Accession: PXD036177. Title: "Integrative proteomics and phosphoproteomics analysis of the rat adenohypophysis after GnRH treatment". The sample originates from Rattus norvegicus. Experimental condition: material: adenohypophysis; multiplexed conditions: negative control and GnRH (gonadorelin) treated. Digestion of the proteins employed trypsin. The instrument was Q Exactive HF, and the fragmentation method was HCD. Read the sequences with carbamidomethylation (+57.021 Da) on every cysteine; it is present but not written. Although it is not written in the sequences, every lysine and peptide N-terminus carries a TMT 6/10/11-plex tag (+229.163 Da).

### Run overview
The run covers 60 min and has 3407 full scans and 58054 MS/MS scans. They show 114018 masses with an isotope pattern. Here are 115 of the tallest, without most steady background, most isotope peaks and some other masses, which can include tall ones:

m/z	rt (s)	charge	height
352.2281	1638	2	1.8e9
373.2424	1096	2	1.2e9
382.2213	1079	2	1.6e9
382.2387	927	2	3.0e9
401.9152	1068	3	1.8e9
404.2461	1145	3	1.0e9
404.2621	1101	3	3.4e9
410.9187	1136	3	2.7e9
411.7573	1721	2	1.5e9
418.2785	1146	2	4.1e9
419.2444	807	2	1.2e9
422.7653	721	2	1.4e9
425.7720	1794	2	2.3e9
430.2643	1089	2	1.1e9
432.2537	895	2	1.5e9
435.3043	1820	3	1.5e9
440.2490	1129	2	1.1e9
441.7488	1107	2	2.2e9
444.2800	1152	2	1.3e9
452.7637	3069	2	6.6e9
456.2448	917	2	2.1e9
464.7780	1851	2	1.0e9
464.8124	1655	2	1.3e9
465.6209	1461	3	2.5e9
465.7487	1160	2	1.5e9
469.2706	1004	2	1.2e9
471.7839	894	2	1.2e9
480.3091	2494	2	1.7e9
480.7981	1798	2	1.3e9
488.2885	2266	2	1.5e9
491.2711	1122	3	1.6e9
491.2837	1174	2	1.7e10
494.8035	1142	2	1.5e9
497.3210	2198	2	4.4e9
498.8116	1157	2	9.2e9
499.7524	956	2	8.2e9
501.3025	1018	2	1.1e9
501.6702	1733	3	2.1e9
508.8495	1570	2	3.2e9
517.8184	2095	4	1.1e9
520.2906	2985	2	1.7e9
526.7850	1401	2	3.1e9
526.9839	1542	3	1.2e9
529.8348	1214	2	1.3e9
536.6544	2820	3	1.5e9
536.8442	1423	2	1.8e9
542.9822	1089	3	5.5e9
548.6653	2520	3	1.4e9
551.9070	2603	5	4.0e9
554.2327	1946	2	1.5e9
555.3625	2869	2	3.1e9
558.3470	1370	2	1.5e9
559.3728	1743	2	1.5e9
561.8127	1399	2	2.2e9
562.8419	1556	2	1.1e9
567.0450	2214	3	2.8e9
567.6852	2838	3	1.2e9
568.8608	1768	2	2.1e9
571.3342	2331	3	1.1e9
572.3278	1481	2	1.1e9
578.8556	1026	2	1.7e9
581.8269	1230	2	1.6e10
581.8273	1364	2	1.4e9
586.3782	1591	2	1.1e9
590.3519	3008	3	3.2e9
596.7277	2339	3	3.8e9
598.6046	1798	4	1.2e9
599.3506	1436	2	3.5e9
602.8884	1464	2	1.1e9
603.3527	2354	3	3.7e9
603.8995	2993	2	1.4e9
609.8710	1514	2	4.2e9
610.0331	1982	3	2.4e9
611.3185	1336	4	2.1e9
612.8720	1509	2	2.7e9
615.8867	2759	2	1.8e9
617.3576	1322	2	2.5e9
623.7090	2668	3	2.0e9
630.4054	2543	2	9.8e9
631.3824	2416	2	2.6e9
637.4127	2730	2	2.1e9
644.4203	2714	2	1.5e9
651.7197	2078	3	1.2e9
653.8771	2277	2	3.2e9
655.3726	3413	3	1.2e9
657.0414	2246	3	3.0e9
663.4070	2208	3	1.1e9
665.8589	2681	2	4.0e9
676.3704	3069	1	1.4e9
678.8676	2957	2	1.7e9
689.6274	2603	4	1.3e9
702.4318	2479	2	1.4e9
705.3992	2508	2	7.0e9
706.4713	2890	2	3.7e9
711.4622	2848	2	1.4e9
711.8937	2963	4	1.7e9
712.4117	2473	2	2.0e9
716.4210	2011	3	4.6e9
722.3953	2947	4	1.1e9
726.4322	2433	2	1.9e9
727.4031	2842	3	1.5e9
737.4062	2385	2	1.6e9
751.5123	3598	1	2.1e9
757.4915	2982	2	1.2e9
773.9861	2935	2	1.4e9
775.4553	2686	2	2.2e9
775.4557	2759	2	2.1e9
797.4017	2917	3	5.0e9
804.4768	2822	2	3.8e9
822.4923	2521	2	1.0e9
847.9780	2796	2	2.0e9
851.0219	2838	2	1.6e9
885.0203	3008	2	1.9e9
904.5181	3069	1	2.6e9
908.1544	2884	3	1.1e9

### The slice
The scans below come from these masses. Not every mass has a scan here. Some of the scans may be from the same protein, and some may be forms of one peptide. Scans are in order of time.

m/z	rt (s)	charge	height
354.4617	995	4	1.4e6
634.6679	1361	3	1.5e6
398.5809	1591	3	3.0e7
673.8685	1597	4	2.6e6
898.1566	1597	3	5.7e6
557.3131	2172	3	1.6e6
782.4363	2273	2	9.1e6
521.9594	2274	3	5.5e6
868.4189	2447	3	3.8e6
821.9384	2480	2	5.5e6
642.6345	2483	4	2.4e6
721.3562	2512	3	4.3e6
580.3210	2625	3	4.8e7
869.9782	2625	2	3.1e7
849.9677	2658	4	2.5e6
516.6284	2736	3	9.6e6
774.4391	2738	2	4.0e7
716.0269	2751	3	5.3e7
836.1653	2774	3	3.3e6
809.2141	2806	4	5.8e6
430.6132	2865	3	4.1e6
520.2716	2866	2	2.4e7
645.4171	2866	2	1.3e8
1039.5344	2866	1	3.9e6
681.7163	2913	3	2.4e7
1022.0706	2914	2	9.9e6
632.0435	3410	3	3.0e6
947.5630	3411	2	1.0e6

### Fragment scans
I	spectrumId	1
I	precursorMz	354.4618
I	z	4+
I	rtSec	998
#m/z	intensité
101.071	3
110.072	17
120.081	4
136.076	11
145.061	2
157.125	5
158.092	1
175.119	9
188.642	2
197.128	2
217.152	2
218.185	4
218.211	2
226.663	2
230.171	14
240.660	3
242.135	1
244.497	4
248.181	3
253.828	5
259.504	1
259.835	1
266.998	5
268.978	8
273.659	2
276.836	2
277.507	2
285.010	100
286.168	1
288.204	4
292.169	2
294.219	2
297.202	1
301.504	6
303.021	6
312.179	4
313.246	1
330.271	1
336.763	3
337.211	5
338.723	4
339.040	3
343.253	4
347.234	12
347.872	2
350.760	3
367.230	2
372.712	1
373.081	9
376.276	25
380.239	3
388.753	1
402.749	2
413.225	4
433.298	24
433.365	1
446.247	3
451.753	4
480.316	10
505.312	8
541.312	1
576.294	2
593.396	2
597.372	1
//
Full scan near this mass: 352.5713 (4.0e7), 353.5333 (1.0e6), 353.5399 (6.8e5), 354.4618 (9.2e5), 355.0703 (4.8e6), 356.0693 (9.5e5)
Match: IHLM(ox)QNGK (confidence 95%)
From: Synaptotagmin-1 (Syt1, P21707) (or a close relative)
Peak identities: y1 +K = 376.276, y1^2 = 188.642, y2 +G = 433.298, y2^2 = 217.152, b1 +I = 343.253, b2 +H = 480.316, b2^2 = 240.660, b3 +L = 593.396, b3^2 = 297.202, Q immonium = 101.071, H immonium = 110.072, intact tag = 230.171

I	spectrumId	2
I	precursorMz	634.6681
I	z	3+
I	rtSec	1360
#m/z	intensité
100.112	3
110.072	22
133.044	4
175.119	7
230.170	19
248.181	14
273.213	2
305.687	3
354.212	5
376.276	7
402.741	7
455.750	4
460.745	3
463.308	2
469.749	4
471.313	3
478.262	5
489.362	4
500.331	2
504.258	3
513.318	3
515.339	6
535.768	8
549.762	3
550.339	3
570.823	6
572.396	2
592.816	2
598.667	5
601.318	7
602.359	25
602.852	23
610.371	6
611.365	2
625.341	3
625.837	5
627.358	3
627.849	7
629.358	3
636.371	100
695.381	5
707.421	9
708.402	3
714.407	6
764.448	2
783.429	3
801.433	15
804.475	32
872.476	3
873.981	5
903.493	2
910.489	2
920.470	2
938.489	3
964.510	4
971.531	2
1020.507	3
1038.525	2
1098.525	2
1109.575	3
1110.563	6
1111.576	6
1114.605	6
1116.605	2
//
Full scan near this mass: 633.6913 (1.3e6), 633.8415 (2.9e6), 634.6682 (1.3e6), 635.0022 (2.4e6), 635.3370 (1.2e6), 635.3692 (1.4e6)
Match: QQDLSHCPPPPQLR (confidence 99%)
From: Transcription factor SPT20 homolog (Supt20h, Q66HC7)
Peak identities: y1 +R = 175.119, y4 +PQL = 513.318, y5 +P = 610.371, y5^2 = 305.687, y6 +P = 707.421, y6^2 = 354.212, y7 +P = 804.475, y7^2 = 402.741, y8 +C = 964.510, b3 +QQD = 601.318, b4 +L = 714.407, b5 +S = 801.433, b6 +H = 938.489, b6^2 = 469.749, b7 +C = 1098.525, b7^2 = 549.762, b5-H2O = 783.429, b6-H2O = 920.470, b6-H2O^2 = 460.745, H immonium = 110.072, C(cam) immonium = 133.044, intact tag = 230.170

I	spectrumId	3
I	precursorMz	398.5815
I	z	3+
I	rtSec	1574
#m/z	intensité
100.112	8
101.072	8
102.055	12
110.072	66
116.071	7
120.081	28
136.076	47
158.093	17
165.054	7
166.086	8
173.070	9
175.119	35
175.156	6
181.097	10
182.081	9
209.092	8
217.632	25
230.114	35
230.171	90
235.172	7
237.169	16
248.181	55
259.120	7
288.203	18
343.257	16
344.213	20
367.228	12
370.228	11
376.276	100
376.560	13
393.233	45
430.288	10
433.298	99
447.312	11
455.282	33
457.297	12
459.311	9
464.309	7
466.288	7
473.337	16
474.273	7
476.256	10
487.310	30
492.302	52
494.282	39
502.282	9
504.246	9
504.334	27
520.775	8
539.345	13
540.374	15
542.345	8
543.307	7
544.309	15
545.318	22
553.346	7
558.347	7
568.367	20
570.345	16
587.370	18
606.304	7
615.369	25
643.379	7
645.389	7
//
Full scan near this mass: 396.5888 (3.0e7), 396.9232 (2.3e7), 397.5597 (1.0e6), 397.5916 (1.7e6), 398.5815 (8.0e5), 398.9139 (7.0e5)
Match: YVPTAGK (confidence 95%)
From: Synaptotagmin-1 (Syt1, P21707) (or a close relative)
Peak identities: y1 +K = 376.276, y2 +G = 433.298, y3 +A = 504.334, b1 +Y = 393.233, b2 +V = 492.302, y3-NH3 = 487.310, y4-H2O = 587.370, a2 = 464.309, internal TAG = 230.114, Y immonium = 136.076, intact tag = 230.171

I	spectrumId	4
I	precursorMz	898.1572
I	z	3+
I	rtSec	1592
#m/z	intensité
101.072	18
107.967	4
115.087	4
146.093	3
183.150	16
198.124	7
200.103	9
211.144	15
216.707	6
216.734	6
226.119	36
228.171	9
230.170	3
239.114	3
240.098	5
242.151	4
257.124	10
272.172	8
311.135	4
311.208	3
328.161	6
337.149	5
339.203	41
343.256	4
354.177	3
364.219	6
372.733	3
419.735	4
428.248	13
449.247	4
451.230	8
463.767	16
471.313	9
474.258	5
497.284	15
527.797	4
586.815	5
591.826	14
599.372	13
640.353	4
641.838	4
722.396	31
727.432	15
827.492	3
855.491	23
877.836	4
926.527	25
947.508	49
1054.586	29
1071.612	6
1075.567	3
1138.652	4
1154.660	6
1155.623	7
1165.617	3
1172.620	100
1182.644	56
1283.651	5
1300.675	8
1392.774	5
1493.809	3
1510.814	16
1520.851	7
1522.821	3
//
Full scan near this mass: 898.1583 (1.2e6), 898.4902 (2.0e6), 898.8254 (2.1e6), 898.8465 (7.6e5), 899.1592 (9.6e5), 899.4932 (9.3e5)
Match: LQQQQAQQPLQPQPQPQPQPR (confidence 99%)
From: Integrator complex subunit 7 (Ints7, A0ABK0LTG8)
Peak identities: y2 +PR = 272.172, y4 +PQ = 497.284, y6 +PQ = 722.396, y8 +PQ = 947.508, y8^2 = 474.258, y9 +Q = 1075.567, y10 +P = 1172.620, y10^2 = 586.815, y11 +Q = 1300.675, y13 +PL = 1510.814, b1 +L = 343.256, b2 +Q = 471.313, b3 +Q = 599.372, b4 +Q = 727.432, b5 +Q = 855.491, b6 +A = 926.527, b7 +Q = 1054.586, b8 +Q = 1182.644, b10 +PL = 1392.774, b11 +Q = 1520.851, y11-NH3 = 1283.651, b8-NH3 = 1165.617, a5 = 827.492, internal PL-CO = 183.150, internal QP-CO = 198.124, internal QA = 200.103, internal PL = 211.144, internal QP = 226.119, internal LQ = 242.151, internal QQ = 257.124, internal QQA = 328.161, internal QPL = 339.203, internal QQP = 354.177, internal QPQP = 451.230, Q immonium = 101.072, intact tag = 230.170

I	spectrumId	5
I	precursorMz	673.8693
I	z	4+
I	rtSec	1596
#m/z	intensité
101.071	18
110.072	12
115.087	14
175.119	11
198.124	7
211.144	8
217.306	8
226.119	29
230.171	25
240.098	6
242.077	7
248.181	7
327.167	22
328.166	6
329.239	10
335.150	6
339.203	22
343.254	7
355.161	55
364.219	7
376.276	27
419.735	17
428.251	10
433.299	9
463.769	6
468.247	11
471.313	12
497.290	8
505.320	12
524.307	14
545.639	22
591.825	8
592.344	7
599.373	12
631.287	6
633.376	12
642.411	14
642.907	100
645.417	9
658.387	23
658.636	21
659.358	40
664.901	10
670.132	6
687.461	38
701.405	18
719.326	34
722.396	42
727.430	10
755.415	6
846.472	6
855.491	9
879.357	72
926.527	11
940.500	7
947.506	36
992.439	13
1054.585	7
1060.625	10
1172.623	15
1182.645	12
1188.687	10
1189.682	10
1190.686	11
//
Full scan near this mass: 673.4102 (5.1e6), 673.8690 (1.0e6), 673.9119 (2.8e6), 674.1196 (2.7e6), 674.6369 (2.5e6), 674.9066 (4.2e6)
Same neutral mass as scan 4, in a different charge state and at about the same time. The peaks in common include scan 4's b4, b5, b6, b7, b8, y6, y8 and y10.
Match: LQQQQAQQPLQPQPQPQPQPR (confidence 99%)
From: Integrator complex subunit 7 (Ints7, A0ABK0LTG8)
Peak identities: y1 +R = 175.119, y6 = 722.396, y8 +PQ = 947.506, y10 +PQ = 1172.623, b1 +L = 343.254, b2 +Q = 471.313, b3 +Q = 599.373, b4 +Q = 727.430, b5 +Q = 855.491, b6 +A = 926.527, b7 +Q = 1054.585, b8 +Q = 1182.645, Q immonium = 101.071, intact tag = 230.171

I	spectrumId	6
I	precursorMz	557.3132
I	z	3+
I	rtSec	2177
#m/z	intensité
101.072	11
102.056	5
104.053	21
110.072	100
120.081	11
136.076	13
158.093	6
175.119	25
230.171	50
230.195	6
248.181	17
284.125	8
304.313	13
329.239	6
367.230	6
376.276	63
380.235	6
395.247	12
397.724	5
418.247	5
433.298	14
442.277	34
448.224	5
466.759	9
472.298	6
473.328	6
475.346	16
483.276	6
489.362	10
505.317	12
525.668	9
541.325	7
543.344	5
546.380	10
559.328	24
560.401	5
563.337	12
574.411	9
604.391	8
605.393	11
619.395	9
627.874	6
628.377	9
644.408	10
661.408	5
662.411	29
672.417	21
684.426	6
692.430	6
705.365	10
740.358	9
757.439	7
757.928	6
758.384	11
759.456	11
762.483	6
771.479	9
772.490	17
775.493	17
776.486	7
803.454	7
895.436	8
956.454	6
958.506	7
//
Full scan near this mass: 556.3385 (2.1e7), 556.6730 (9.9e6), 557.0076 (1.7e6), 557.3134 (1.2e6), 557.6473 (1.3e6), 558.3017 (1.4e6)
Match: VFSVIHSNDPVAR (confidence 99%)
From: Integrator complex subunit 7 (Ints7, A0ABK0LTG8)
Peak identities: y1 +R = 175.119, y4 +PVA = 442.277, y7 +SND = 758.384, y8 +H = 895.436, y8^2 = 448.224, b1 +V = 329.239, b3 +FS = 563.337, b4 +V = 662.411, b5 +I = 775.493, y1-NH3 = 158.093, y7-H2O = 740.358, b4-H2O = 644.408, H immonium = 110.072, F immonium = 120.081, intact tag = 230.171
Likely also present: EISIMQQCDSPHVVK, 4+, precursor 558.05. Ions: y1 = 376.276, b2 = 472.298, y2 = 475.346, b3 = 559.328, y3 = 574.411, b4 = 672.417, b5 = 803.454

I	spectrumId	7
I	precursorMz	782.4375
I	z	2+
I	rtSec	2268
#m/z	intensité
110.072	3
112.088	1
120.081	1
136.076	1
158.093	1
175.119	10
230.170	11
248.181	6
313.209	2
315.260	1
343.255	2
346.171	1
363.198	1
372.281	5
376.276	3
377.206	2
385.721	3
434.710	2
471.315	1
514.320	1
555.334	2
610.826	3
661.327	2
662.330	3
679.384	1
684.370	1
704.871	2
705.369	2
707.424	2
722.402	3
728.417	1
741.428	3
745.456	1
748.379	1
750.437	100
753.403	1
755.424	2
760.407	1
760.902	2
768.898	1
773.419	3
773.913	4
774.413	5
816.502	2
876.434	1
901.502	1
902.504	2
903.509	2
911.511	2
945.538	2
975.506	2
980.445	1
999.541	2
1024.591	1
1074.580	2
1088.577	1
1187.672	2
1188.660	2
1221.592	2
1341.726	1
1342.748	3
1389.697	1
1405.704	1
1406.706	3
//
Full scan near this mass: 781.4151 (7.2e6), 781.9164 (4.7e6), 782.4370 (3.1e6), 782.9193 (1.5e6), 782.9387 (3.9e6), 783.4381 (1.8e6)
Match: M(ox)IEEAGVIISTR (confidence 99%)
From: Cytosolic acyl coenzyme A thioester hydrolase (Acot7, Q64559)
Peak identities: y1 +R = 175.119, y3 +ST = 363.198, y7 = 745.456, y8 +A = 816.502, y9 +E = 945.538, y10 +E = 1074.580, y11 +I = 1187.672, b1 +M(ox) = 377.206, b4 +IEE = 748.379, b6 +AG = 876.434, b7 +V = 975.506, b8 +I = 1088.577, y1-NH3 = 158.093, y3-NH3 = 346.171, b3-CH4SO = 555.334, b7-CH4SO = 911.511, b8-CH4SO = 1024.591, prec-CH4SO^2 = 750.437, prec-H2O^2 = 773.419, prec-NH3^2 = 773.913, R-NH3 immonium = 112.088, intact tag = 230.170, prec-NH3^2 M+1 = 774.413

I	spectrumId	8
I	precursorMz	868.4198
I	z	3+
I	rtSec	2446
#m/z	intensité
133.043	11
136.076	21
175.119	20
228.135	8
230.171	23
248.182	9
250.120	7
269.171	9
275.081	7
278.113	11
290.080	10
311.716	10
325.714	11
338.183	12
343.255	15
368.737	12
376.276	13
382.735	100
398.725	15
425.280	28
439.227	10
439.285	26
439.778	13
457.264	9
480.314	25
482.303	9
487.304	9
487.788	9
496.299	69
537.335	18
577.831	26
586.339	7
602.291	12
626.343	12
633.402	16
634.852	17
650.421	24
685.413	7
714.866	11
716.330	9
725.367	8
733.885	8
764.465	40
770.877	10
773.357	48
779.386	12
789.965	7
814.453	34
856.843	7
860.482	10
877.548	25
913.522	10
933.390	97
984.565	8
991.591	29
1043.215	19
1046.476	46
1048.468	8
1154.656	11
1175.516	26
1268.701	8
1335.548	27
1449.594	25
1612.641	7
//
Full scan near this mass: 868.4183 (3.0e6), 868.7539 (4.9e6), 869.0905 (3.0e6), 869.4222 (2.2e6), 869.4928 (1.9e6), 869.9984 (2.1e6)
Match: LHGLNINYNCEICGNYTYR (confidence 99%)
From: Splicing factor 3a, subunit 3 (Sf3a3, Q4KLI7)
Peak identities: y1 +R = 175.119, y2 +Y = 338.183, y3 +T = 439.227, y4 +Y = 602.291, y5 +N = 716.330, y6 +G = 773.357, y7 +C = 933.390, y8 +I = 1046.476, y9 +E = 1175.516, y10 +C = 1335.548, y11 +N = 1449.594, y12 +Y = 1612.641, b1 +L = 343.255, b2 +H = 480.314, b3 +G = 537.335, b3^2 = 269.171, b4 +L = 650.421, b4^2 = 325.714, b5 +N = 764.465, b5^2 = 382.735, b6 +I = 877.548, b7 +N = 991.591, b7^2 = 496.299, b8 +Y = 1154.656, b8^2 = 577.831, b9 +N = 1268.701, b9^2 = 634.852, b10^2 +C = 714.866, b11^2 +E = 779.386, b7-NH3^2 = 487.788, b9-NH3^2 = 626.343, b11-NH3^2 = 770.877, internal LN = 228.135, internal NY-CO = 250.120, internal NC = 275.081, internal NY = 278.113, internal CE = 290.080, C(cam) immonium = 133.043, Y immonium = 136.076, intact tag = 230.171

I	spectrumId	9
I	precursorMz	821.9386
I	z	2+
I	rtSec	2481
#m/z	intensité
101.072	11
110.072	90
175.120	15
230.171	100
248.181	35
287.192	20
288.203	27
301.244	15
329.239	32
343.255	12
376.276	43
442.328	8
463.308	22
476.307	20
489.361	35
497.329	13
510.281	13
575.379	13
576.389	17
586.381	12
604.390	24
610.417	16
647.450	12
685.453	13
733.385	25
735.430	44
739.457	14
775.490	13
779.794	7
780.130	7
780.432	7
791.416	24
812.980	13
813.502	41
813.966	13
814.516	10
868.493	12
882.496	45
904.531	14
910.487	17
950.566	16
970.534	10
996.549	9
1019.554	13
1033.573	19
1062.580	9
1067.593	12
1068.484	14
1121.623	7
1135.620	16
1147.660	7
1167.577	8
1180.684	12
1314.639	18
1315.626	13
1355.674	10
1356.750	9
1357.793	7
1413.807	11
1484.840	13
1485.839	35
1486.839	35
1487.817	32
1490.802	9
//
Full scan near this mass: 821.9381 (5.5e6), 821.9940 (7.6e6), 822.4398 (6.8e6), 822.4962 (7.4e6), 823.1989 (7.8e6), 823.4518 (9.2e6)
Match: VFVGYN(deam)STGAELR (confidence 98%)
From: Synaptotagmin-1 (Syt1, P21707)
Peak identities: y1 +R = 175.120, y2 +L = 288.203, y7 = 733.385, y10 +GYN(deam) = 1068.484, y11 +V = 1167.577, y12 +F = 1314.639, b1 +V = 329.239, b2 +F = 476.307, b3 +V = 575.379, b6 +GYN(deam) = 910.487, b11 = 1355.674, a1 = 301.244, a6 = 882.496, intact tag = 230.171

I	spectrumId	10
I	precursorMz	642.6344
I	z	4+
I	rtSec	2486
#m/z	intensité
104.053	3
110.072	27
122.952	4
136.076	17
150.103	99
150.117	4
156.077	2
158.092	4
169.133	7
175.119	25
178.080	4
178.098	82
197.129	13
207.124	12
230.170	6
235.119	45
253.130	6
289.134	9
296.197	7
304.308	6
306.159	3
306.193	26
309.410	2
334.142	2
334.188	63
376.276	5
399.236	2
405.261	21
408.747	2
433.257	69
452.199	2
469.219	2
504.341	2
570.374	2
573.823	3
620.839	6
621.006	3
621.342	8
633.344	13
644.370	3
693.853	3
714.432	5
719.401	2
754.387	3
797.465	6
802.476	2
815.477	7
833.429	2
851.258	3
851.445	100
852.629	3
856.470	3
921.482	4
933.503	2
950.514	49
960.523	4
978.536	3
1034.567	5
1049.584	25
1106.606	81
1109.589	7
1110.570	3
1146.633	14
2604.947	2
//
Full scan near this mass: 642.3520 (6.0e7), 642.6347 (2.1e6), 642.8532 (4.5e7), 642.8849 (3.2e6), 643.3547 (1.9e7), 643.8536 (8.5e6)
Match: no confident match

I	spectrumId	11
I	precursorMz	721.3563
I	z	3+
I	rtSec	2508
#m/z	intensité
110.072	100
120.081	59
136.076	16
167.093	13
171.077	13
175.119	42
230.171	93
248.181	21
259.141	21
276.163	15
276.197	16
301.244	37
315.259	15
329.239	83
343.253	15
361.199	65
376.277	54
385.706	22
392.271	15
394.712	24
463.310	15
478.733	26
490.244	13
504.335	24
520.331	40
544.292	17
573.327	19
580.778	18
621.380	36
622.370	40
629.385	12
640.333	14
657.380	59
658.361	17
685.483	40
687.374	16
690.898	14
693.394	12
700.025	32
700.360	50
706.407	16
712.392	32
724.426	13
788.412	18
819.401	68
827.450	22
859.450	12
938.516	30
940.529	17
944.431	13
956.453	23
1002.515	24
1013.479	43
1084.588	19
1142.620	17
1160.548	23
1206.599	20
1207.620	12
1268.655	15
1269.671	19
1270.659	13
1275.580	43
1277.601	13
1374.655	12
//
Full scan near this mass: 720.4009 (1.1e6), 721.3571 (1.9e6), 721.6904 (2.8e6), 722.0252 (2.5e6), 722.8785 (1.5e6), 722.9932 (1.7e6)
Match: VPM(ox)NTVDFGHVTEEWR (confidence 99%)
From: Synaptotagmin-1 (Syt1, P21707)
Peak identities: y1 +R = 175.119, y2 +W = 361.199, y3 +E = 490.244, y6 +VTE = 819.401, y7 +H = 956.453, y7^2 = 478.733, y8 +G = 1013.479, y9 +F = 1160.548, y9^2 = 580.778, y10 +D = 1275.580, y11 +V = 1374.655, b1 +V = 329.239, b3 +PM(ox) = 573.327, b4 +N = 687.374, b5 +T = 788.412, b7 +VD = 1002.515, b9 +FG = 1206.599, b7-CH4SO = 938.516, a1 = 301.244, prec-CH4SO^3 = 700.025, H immonium = 110.072, F immonium = 120.081, intact tag = 230.171, prec-CH4SO^3 M+1 = 700.360

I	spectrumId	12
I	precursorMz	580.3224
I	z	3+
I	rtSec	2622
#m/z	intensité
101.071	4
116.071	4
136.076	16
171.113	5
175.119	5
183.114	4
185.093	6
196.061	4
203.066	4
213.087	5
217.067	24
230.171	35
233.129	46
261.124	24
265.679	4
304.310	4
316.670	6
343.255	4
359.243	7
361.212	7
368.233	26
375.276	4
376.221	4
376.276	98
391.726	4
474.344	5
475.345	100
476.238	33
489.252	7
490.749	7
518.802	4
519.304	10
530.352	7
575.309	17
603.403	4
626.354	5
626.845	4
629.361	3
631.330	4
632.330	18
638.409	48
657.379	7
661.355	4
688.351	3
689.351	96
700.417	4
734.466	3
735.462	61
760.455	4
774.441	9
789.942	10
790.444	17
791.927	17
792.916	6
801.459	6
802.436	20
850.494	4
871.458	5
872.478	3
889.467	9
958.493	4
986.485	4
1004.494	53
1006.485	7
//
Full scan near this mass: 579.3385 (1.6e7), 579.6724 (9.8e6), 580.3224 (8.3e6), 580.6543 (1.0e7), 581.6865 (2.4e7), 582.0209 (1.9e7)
Match: MDVGGLSDPYVK (confidence 99%)
From: Synaptotagmin-1 (Syt1, P21707) (or a close relative)
Peak identities: y1 +K = 376.276, y2 +V = 475.345, y3 +Y = 638.409, y4 +P = 735.462, y4^2 = 368.233, y5 +D = 850.494, b1 +M = 361.212, b2 +D = 476.238, b3 +V = 575.309, b4 +G = 632.330, b5 +G = 689.351, b6 +L = 802.436, b7 +S = 889.467, b8 +D = 1004.494, b7-H2O = 871.458, b8-H2O = 986.485, a5 = 661.355, a6 = 774.441, internal GL = 171.113, internal DP-CO = 185.093, internal SD = 203.066, internal DP = 213.087, internal PY-CO = 233.129, internal PY = 261.124, Y immonium = 136.076, intact tag = 230.171

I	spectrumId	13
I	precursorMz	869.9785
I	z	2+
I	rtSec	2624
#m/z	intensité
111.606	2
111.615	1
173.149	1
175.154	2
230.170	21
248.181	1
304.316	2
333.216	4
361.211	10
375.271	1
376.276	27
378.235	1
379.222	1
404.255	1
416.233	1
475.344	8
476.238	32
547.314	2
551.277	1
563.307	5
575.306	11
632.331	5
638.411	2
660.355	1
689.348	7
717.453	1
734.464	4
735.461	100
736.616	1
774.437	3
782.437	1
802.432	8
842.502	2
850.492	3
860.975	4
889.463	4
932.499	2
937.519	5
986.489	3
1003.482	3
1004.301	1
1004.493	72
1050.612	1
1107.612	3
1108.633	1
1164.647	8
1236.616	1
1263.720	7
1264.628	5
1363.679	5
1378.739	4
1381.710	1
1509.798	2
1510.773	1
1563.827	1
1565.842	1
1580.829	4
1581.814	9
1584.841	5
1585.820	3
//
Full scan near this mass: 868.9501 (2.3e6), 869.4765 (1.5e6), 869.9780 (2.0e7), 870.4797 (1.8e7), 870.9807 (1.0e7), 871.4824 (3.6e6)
The same neutral mass as scan 12, in a different charge state and at about the same time. Recurring here: that scan's b6, b7, b8, y1, y2, y3, y4 and y5.
Match: MDVGGLSDPYVK (confidence 99%)
From: Synaptotagmin-1 (Syt1, P21707) (or a close relative)
Peak identities: y1 +K = 376.276, y2 +V = 475.344, y3 +Y = 638.411, y4 +P = 735.461, y5 +D = 850.492, y6 +S = 937.519, y7 +L = 1050.612, y9 +GG = 1164.647, y10 +V = 1263.720, y11 +D = 1378.739, b1 +M = 361.211, b2 +D = 476.238, b3 +V = 575.306, b4 +G = 632.331, b5 +G = 689.348, b6 +L = 802.432, b7 +S = 889.463, b8 +D = 1004.493, b11 +PYV = 1363.679, y4-H2O = 717.453, b8-H2O = 986.489, a1 = 333.216, a3 = 547.314, a6 = 774.437, prec-H2O^2 = 860.975, intact tag = 230.170

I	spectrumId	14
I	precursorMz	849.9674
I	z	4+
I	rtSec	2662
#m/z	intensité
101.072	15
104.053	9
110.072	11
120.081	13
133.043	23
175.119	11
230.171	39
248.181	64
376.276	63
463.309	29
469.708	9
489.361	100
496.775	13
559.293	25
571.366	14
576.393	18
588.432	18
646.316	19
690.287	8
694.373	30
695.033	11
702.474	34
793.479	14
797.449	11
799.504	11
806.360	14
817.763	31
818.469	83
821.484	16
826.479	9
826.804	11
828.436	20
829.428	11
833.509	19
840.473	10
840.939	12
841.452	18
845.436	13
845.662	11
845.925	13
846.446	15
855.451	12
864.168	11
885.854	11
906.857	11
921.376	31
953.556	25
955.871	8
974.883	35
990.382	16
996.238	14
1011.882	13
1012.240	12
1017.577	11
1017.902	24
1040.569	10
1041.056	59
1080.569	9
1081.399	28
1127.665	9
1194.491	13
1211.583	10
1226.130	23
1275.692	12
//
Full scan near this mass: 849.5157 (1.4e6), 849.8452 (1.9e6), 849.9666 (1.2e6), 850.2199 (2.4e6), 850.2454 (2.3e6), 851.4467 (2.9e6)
Match: EKEKPSYDTEADPSEGLMNVLK (confidence 90%)
From: Calcyclin-binding protein (Cacybp, Q6AYK6)
Peak identities: y1 +K = 376.276, y2 +L = 489.361, y3 +V = 588.432, y4 +N = 702.474, y5 +M = 833.509, b12^2 = 1041.056, b12^3 = 694.373, b16^2 = 1226.130, b16^3 = 817.763, b17^3 +L = 855.451, b13-H2O^2 = 1080.569, M immonium = 104.053, intact tag = 230.171

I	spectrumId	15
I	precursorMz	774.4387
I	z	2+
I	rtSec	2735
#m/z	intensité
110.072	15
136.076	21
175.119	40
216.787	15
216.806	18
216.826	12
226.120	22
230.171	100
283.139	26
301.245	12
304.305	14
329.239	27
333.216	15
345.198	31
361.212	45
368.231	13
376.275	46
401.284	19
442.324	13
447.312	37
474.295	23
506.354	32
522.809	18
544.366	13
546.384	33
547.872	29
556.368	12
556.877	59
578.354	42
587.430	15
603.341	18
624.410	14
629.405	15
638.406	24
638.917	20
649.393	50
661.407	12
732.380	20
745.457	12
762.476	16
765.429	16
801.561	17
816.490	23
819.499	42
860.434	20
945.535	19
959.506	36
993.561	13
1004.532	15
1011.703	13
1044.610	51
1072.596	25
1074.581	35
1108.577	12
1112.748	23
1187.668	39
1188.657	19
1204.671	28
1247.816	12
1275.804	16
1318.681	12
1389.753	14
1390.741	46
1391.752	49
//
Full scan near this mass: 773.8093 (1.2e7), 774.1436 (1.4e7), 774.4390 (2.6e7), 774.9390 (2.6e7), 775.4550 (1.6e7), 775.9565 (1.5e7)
Relative to scan 7, this peptide measures about 16.00 Da lighter. Recurring here: scan 7's y1, y7, y8, y9, y10 and y11. Moved by the same mass: scan 7's b1 to 361.212, b4 to 732.380, b6 to 860.434, b7 to 959.506, b8 to 1072.596.
Match: MIEEAGVIISTR (confidence 99%)
From: Cytosolic acyl coenzyme A thioester hydrolase (Acot7, Q64559)
Peak identities: y1 +R = 175.119, y7 = 745.457, y8 +A = 816.490, y9 +E = 945.535, y10 +E = 1074.581, y11 +I = 1187.668, b1 +M = 361.212, b2 +I = 474.295, b3 +E = 603.341, b4 +E = 732.380, b6 +AG = 860.434, b7 +V = 959.506, b8 +I = 1072.596, a1 = 333.216, prec-H2O^2 = 765.429, intact tag = 230.171
Likely also present: KLTPITYPQGLAMAK, 3+, precursor 773.81. Ions: y1 = 376.275, y2 = 447.312, y3 = 578.354, y4 = 649.393, y5 = 762.476, b3 = 801.561, y6 = 819.499, b5 = 1011.703, y8 = 1044.610, b6 = 1112.748, b7 = 1275.804

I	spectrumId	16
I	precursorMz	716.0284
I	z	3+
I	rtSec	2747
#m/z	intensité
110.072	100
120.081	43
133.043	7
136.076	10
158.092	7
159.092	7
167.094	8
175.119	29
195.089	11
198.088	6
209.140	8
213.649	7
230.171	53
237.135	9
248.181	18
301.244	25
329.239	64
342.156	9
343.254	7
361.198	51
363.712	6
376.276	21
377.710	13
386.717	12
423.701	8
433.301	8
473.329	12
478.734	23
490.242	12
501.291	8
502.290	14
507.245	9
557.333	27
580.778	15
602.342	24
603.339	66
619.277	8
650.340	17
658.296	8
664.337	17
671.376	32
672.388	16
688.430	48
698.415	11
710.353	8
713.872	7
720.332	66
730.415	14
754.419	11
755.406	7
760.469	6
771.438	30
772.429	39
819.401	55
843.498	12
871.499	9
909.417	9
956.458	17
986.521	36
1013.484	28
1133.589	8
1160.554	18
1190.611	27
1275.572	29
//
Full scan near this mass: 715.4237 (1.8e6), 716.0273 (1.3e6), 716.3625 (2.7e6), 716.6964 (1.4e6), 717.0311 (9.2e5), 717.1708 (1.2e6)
Compared with scan 11, the neutral mass is about 15.98 Da lighter. The peaks in common include scan 11's y3, y6, y7, y7^2, y8, y9, y9^2 and y10. Moved by the same mass: scan 11's b3 to 557.333, b4 to 671.376, b5 to 772.429, b7 to 986.521, b9 to 1190.611.
Match: VPMNTVDFGHVTEEWR (confidence 99%)
From: Synaptotagmin-1 (Syt1, P21707)
Peak identities: y1 +R = 175.119, y2 +W = 361.198, y3 +E = 490.242, y5 +TE = 720.332, y6 +V = 819.401, y7 +H = 956.458, y7^2 = 478.734, y8 +G = 1013.484, y8^2 = 507.245, y9 +F = 1160.554, y9^2 = 580.778, y10 +D = 1275.572, y15^2 = 909.417, b1 +V = 329.239, b3 +PM = 557.333, b4 +N = 671.376, b5 +T = 772.429, b6 +V = 871.499, b7 +D = 986.521, b8 +F = 1133.589, b9 +G = 1190.611, b10^2 +H = 664.337, b11^2 +V = 713.872, y1-NH3 = 158.092, b5-H2O = 754.419, a1 = 301.244, a6 = 843.498, prec-NH3^3 = 710.353, internal GH-CO = 167.094, internal GH = 195.089, internal HV-CO = 209.140, internal HV = 237.135, internal FGH = 342.156, H immonium = 110.072, F immonium = 120.081, W immonium = 159.092, intact tag = 230.171

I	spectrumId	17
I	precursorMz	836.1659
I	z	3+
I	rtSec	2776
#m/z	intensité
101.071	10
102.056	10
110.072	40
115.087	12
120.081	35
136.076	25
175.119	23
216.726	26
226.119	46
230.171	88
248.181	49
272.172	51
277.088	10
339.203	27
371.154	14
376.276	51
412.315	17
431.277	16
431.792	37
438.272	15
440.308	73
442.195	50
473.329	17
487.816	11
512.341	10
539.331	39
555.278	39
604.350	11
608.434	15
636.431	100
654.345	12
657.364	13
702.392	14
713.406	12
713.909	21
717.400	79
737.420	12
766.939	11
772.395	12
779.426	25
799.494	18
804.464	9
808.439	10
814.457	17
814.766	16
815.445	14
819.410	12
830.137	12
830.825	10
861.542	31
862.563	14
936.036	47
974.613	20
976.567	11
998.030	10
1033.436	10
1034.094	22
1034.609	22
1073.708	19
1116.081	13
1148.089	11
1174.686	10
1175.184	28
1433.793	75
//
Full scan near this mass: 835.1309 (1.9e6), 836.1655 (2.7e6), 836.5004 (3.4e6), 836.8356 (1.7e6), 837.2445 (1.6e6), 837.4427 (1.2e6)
Match: PLPVPQLVPETEDEKK (confidence 99%)
From: Cytosolic acyl coenzyme A thioester hydrolase (Acot7, Q64559)
Peak identities: y1 +K = 376.276, y3^2 +EK = 431.792, y6^2 +TED = 604.350, y8 +PE = 1433.793, y8^2 = 717.400, y9^2 +V = 766.939, y12^2 +PQL = 936.036, y14^2 +PV = 1034.094, b2 +PL = 440.308, b4 +PV = 636.431, b6 +PQ = 861.542, b8 +LV = 1073.708, y13-H2O^2 = 976.567, a2 = 412.315, a4 = 608.434, internal PQL = 339.203, internal VPQL = 438.272, Q immonium = 101.071, E immonium = 102.056, intact tag = 230.171

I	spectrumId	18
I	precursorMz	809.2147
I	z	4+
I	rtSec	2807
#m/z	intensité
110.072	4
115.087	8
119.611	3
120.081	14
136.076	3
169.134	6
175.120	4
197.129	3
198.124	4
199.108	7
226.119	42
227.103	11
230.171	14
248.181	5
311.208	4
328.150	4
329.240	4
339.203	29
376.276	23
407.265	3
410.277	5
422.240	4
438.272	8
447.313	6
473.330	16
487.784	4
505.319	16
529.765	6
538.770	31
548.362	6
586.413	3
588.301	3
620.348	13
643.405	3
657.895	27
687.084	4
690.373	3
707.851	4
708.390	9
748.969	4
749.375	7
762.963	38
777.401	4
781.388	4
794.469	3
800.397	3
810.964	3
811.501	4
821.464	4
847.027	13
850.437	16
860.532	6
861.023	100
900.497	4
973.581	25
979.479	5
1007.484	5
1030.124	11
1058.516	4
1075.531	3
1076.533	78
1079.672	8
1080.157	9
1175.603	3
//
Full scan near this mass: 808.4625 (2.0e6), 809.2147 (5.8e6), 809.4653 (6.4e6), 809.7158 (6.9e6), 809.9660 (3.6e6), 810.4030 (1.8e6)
Match: VSLNQEGKPLPVPQLVPETEDEK (confidence 99%)
From: Cytosolic acyl coenzyme A thioester hydrolase (Acot7, Q64559)
Peak identities: y1 +K = 376.276, y2 +E = 505.319, y3 +D = 620.348, y5 +TE = 850.437, y6 +E = 979.479, y7 +P = 1076.533, y7^2 = 538.770, y8 +V = 1175.603, y8^2 = 588.301, b1 +V = 329.240, b4 +SLN = 643.405, b6 +QE = 900.497, b8^2 +GK = 657.895, b10^2 +PL = 762.963, b12^2 +PV = 861.023, b14^2 +PQ = 973.581, b15^2 +L = 1030.124, y7-H2O = 1058.516, y7-H2O^2 = 529.765, internal PV-CO = 169.134, internal PV = 197.129, internal PQ-CO = 198.124, internal PE-CO = 199.108, internal PQ = 226.119, internal PE = 227.103, internal PET = 328.150, internal PQL = 339.203, internal PLPV = 407.265, internal PVPQ = 422.240, internal VPQL = 438.272, intact tag = 230.171

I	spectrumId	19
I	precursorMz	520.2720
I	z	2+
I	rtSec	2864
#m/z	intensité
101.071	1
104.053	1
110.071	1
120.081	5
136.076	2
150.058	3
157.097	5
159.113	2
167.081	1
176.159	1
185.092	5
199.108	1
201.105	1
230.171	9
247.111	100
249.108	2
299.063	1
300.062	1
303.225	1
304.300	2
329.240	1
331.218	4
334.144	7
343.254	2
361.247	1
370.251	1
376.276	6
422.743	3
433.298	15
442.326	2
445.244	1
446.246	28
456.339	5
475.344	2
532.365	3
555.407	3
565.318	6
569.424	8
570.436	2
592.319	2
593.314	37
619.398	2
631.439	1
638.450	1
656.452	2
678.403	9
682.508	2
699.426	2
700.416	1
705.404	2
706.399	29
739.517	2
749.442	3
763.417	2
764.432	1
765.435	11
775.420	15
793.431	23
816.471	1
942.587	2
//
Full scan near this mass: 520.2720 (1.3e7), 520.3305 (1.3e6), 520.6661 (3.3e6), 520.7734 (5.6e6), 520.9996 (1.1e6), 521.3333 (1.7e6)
Match: TDFLSPM (confidence 98%)
From: Cytosolic acyl coenzyme A thioester hydrolase (Acot7, Q64559)
Peak identities: y1 +M = 150.058, y2 +P = 247.111, y3 +S = 334.144, b1 +T = 331.218, b2 +D = 446.246, b3 +F = 593.314, b4 +L = 706.399, b5 +S = 793.431, b5-H2O = 775.420, a1 = 303.225, a3 = 565.318, a4 = 678.403, a5 = 765.435, internal SP-CO = 157.097, internal SP-H2O = 167.081, internal SP = 185.092, internal FLSP = 445.244, M immonium = 104.053, F immonium = 120.081, intact tag = 230.171

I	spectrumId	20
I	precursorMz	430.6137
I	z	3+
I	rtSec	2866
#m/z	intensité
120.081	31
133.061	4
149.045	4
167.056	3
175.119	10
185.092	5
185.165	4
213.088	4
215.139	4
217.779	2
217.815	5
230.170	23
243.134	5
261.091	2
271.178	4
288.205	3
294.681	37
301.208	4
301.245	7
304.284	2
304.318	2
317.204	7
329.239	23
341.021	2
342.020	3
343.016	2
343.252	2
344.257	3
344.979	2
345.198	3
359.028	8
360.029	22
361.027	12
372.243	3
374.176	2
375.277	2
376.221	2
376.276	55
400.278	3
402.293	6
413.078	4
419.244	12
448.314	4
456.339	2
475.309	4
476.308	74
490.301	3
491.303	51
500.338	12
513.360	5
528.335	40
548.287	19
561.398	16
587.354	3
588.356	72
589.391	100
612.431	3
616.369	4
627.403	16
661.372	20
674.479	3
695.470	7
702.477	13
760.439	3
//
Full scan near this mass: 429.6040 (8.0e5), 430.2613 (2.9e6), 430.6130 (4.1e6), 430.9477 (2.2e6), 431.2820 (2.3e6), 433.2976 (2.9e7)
Match: VFLLPDK (confidence 98%)
From: Synaptotagmin-1 (Syt1, P21707) (or a close relative)
Peak identities: y1 +K = 376.276, y2 +D = 491.303, y3 +P = 588.356, y3^2 = 294.681, b1 +V = 329.239, b2 +F = 476.308, b3 +L = 589.391, b4 +L = 702.477, a1 = 301.245, a2 = 448.314, a3 = 561.398, a4 = 674.479, internal PD-CO = 185.092, internal PD = 213.088, F immonium = 120.081, intact tag = 230.170

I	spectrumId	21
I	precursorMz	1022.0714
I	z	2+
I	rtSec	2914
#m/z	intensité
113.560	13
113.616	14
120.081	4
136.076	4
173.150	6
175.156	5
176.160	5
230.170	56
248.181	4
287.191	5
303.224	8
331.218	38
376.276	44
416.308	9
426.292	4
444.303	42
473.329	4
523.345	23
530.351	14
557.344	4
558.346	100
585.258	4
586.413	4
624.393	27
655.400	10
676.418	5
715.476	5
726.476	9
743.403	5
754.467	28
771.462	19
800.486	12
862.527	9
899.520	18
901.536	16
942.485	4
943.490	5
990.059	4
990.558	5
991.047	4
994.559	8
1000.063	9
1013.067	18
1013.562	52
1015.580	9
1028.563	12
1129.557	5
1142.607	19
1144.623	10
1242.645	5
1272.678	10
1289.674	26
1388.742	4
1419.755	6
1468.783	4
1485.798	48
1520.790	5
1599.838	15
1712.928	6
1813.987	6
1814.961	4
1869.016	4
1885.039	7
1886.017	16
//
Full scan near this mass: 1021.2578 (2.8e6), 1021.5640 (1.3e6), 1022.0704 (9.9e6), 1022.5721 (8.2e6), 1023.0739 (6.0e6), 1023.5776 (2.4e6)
Match: TLNPVFNEQFTFK (confidence 99%)
From: Synaptotagmin-1 (Syt1, P21707)
Peak identities: y1 +K = 376.276, y2 +F = 523.345, y3 +T = 624.393, y4 +F = 771.462, y5 +Q = 899.520, y6 +E = 1028.563, y7 +N = 1142.607, y8 +F = 1289.674, y9 +V = 1388.742, y10 +P = 1485.798, y10^2 = 743.403, y11 +N = 1599.838, y12 +L = 1712.928, b1 +T = 331.218, b2 +L = 444.303, b3 +N = 558.346, b4 +P = 655.400, b5 +V = 754.467, b6 +F = 901.536, b7 +N = 1015.580, b8 +E = 1144.623, b9 +Q = 1272.678, b10 +F = 1419.755, b11 +T = 1520.790, b2-H2O = 426.292, a1 = 303.224, a2 = 416.308, a3 = 530.351, a5 = 726.476, prec-H2O^2 = 1013.067, prec-NH3^2 = 1013.562, F immonium = 120.081, intact tag = 230.170

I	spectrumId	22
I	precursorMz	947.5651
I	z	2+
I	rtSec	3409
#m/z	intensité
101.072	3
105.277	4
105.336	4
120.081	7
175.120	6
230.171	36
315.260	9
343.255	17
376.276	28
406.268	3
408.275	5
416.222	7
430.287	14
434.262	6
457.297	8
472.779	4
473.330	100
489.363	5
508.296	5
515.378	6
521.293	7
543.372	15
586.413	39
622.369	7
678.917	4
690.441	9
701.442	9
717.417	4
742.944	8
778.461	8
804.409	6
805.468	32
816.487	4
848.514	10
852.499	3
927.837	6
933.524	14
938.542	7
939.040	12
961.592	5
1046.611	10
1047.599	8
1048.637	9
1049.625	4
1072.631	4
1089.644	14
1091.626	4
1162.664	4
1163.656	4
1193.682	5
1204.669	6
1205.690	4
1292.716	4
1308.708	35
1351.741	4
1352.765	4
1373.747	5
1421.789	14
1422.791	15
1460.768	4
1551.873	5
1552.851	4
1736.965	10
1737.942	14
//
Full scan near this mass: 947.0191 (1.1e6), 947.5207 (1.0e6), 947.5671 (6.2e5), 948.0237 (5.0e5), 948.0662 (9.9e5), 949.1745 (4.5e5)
Match: LSIFDQLFDIPK (confidence 99%)
From: Splicing factor 3a, subunit 3 (Sf3a3, Q4KLI7)
Peak identities: y1 +K = 376.276, y2 +P = 473.330, y3 +I = 586.413, y4 +D = 701.442, y5 +F = 848.514, y6 +L = 961.592, y7 +Q = 1089.644, y8 +D = 1204.669, y9 +F = 1351.741, y11 +SI = 1551.873, b1 +L = 343.255, b2 +S = 430.287, b3 +I = 543.372, b4 +F = 690.441, b5 +D = 805.468, b6 +Q = 933.524, b7 +L = 1046.611, b8 +F = 1193.682, b9 +D = 1308.708, b10 +I = 1421.789, y7-NH3 = 1072.631, a1 = 315.260, a3 = 515.378, prec-NH3^2 = 939.040, Q immonium = 101.072, F immonium = 120.081, intact tag = 230.171, b10 M+1 = 1422.791

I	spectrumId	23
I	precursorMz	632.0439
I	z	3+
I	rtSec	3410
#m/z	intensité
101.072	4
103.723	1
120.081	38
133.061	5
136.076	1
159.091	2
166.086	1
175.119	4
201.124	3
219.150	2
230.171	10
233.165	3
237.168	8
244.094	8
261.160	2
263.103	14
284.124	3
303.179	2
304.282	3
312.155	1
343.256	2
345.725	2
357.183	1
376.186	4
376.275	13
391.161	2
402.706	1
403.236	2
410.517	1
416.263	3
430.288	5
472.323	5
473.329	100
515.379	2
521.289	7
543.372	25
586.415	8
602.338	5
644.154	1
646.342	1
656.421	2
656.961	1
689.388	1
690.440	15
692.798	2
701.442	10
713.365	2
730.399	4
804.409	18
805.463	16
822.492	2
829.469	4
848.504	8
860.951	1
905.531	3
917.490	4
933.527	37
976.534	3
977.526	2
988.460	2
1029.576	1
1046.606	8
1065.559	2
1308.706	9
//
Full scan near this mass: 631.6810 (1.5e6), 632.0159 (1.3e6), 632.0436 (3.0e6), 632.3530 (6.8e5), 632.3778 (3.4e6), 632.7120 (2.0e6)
The same neutral mass as scan 22, at another charge and at about the same time. Shared peaks include that scan's b6, b7, b9, y1, y2, y3, y4 and y5.
Match: LSIFDQLFDIPK (confidence 99%)
From: Splicing factor 3a, subunit 3 (Sf3a3, Q4KLI7)
Peak identities: y1 +K = 376.275, y2 +P = 473.329, y2^2 = 237.168, y3 +I = 586.415, y4 +D = 701.442, y5 +F = 848.504, b1 +L = 343.256, b2 +S = 430.288, b3 +I = 543.372, b4 +F = 690.440, b5 +D = 805.463, b6 +Q = 933.527, b7 +L = 1046.606, b9 +FD = 1308.706, b7-NH3 = 1029.576, a3 = 515.379, a6 = 905.531, internal SI = 201.124, internal IF-CO = 233.165, internal DQ = 244.094, internal IF = 261.160, internal FD = 263.103, internal IFD = 376.186, internal FDQ = 391.161, Q immonium = 101.072, F immonium = 120.081, intact tag = 230.171

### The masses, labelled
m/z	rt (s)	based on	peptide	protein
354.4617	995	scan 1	IHLM(ox)QNGK	Syt1 (or a close relative)
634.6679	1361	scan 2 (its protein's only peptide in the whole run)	QQDLSHCPPPPQLR	Supt20h (rests on one peptide)
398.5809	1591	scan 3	YVPTAGK	Syt1 (or a close relative)
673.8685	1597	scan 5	LQQQQAQQPLQPQPQPQPQPR	Ints7
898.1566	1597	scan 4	LQQQQAQQPLQPQPQPQPQPR	Ints7
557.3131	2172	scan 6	VFSVIHSNDPVAR	Ints7
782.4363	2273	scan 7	M(ox)IEEAGVIISTR	Acot7
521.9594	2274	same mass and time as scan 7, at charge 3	M(ox)IEEAGVIISTR	Acot7
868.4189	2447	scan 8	LHGLNINYNCEICGNYTYR	Sf3a3
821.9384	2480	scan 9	VFVGYN(deam)STGAELR	Syt1
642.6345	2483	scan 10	unknown	-
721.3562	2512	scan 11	VPM(ox)NTVDFGHVTEEWR	Syt1
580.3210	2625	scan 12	MDVGGLSDPYVK	Syt1 (or a close relative)
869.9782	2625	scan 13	MDVGGLSDPYVK	Syt1 (or a close relative)
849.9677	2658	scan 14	EKEKPSYDTEADPSEGLMNVLK	Cacybp
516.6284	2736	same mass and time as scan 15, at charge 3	MIEEAGVIISTR	Acot7
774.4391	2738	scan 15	MIEEAGVIISTR	Acot7
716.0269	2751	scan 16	VPMNTVDFGHVTEEWR	Syt1
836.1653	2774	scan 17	PLPVPQLVPETEDEKK	Acot7
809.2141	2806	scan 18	VSLNQEGKPLPVPQLVPETEDEK	Acot7
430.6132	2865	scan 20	VFLLPDK	Syt1 (or a close relative)
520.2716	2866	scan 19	TDFLSPM	Acot7
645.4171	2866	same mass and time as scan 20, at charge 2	VFLLPDK	Syt1 (or a close relative)
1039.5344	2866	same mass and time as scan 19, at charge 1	TDFLSPM	Acot7
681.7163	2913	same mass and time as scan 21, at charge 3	TLNPVFNEQFTFK	Syt1
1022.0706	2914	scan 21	TLNPVFNEQFTFK	Syt1
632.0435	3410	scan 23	LSIFDQLFDIPK	Sf3a3
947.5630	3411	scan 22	LSIFDQLFDIPK	Sf3a3

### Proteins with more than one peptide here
- Scans 1, 3, 9, 11, 12, 13, 16, 20 and 21: 7 peptides of Synaptotagmin-1 (Syt1, P21707). These scans cover residues 183-189, 201-213, 245-260, 282-288, 302-321 and 376-388 of its 421 residues. 4 of the peptides could also come from a close relative.
- Scans 4, 5 and 6: 2 peptides of Integrator complex subunit 7 (Ints7, A0ABK0LTG8). These scans cover residues 115-127 and 949-969 of its 975 residues.
- Scans 7, 15, 17, 18 and 19: 4 peptides of Cytosolic acyl coenzyme A thioester hydrolase (Acot7, Q64559). These scans cover residues 80-91, 111-117 and 334-357 of its 381 residues.
- Scans 8, 22 and 23: 2 peptides of Splicing factor 3a, subunit 3 (Sf3a3, Q4KLI7). These scans cover residues 164-175 and 399-417 of its 501 residues.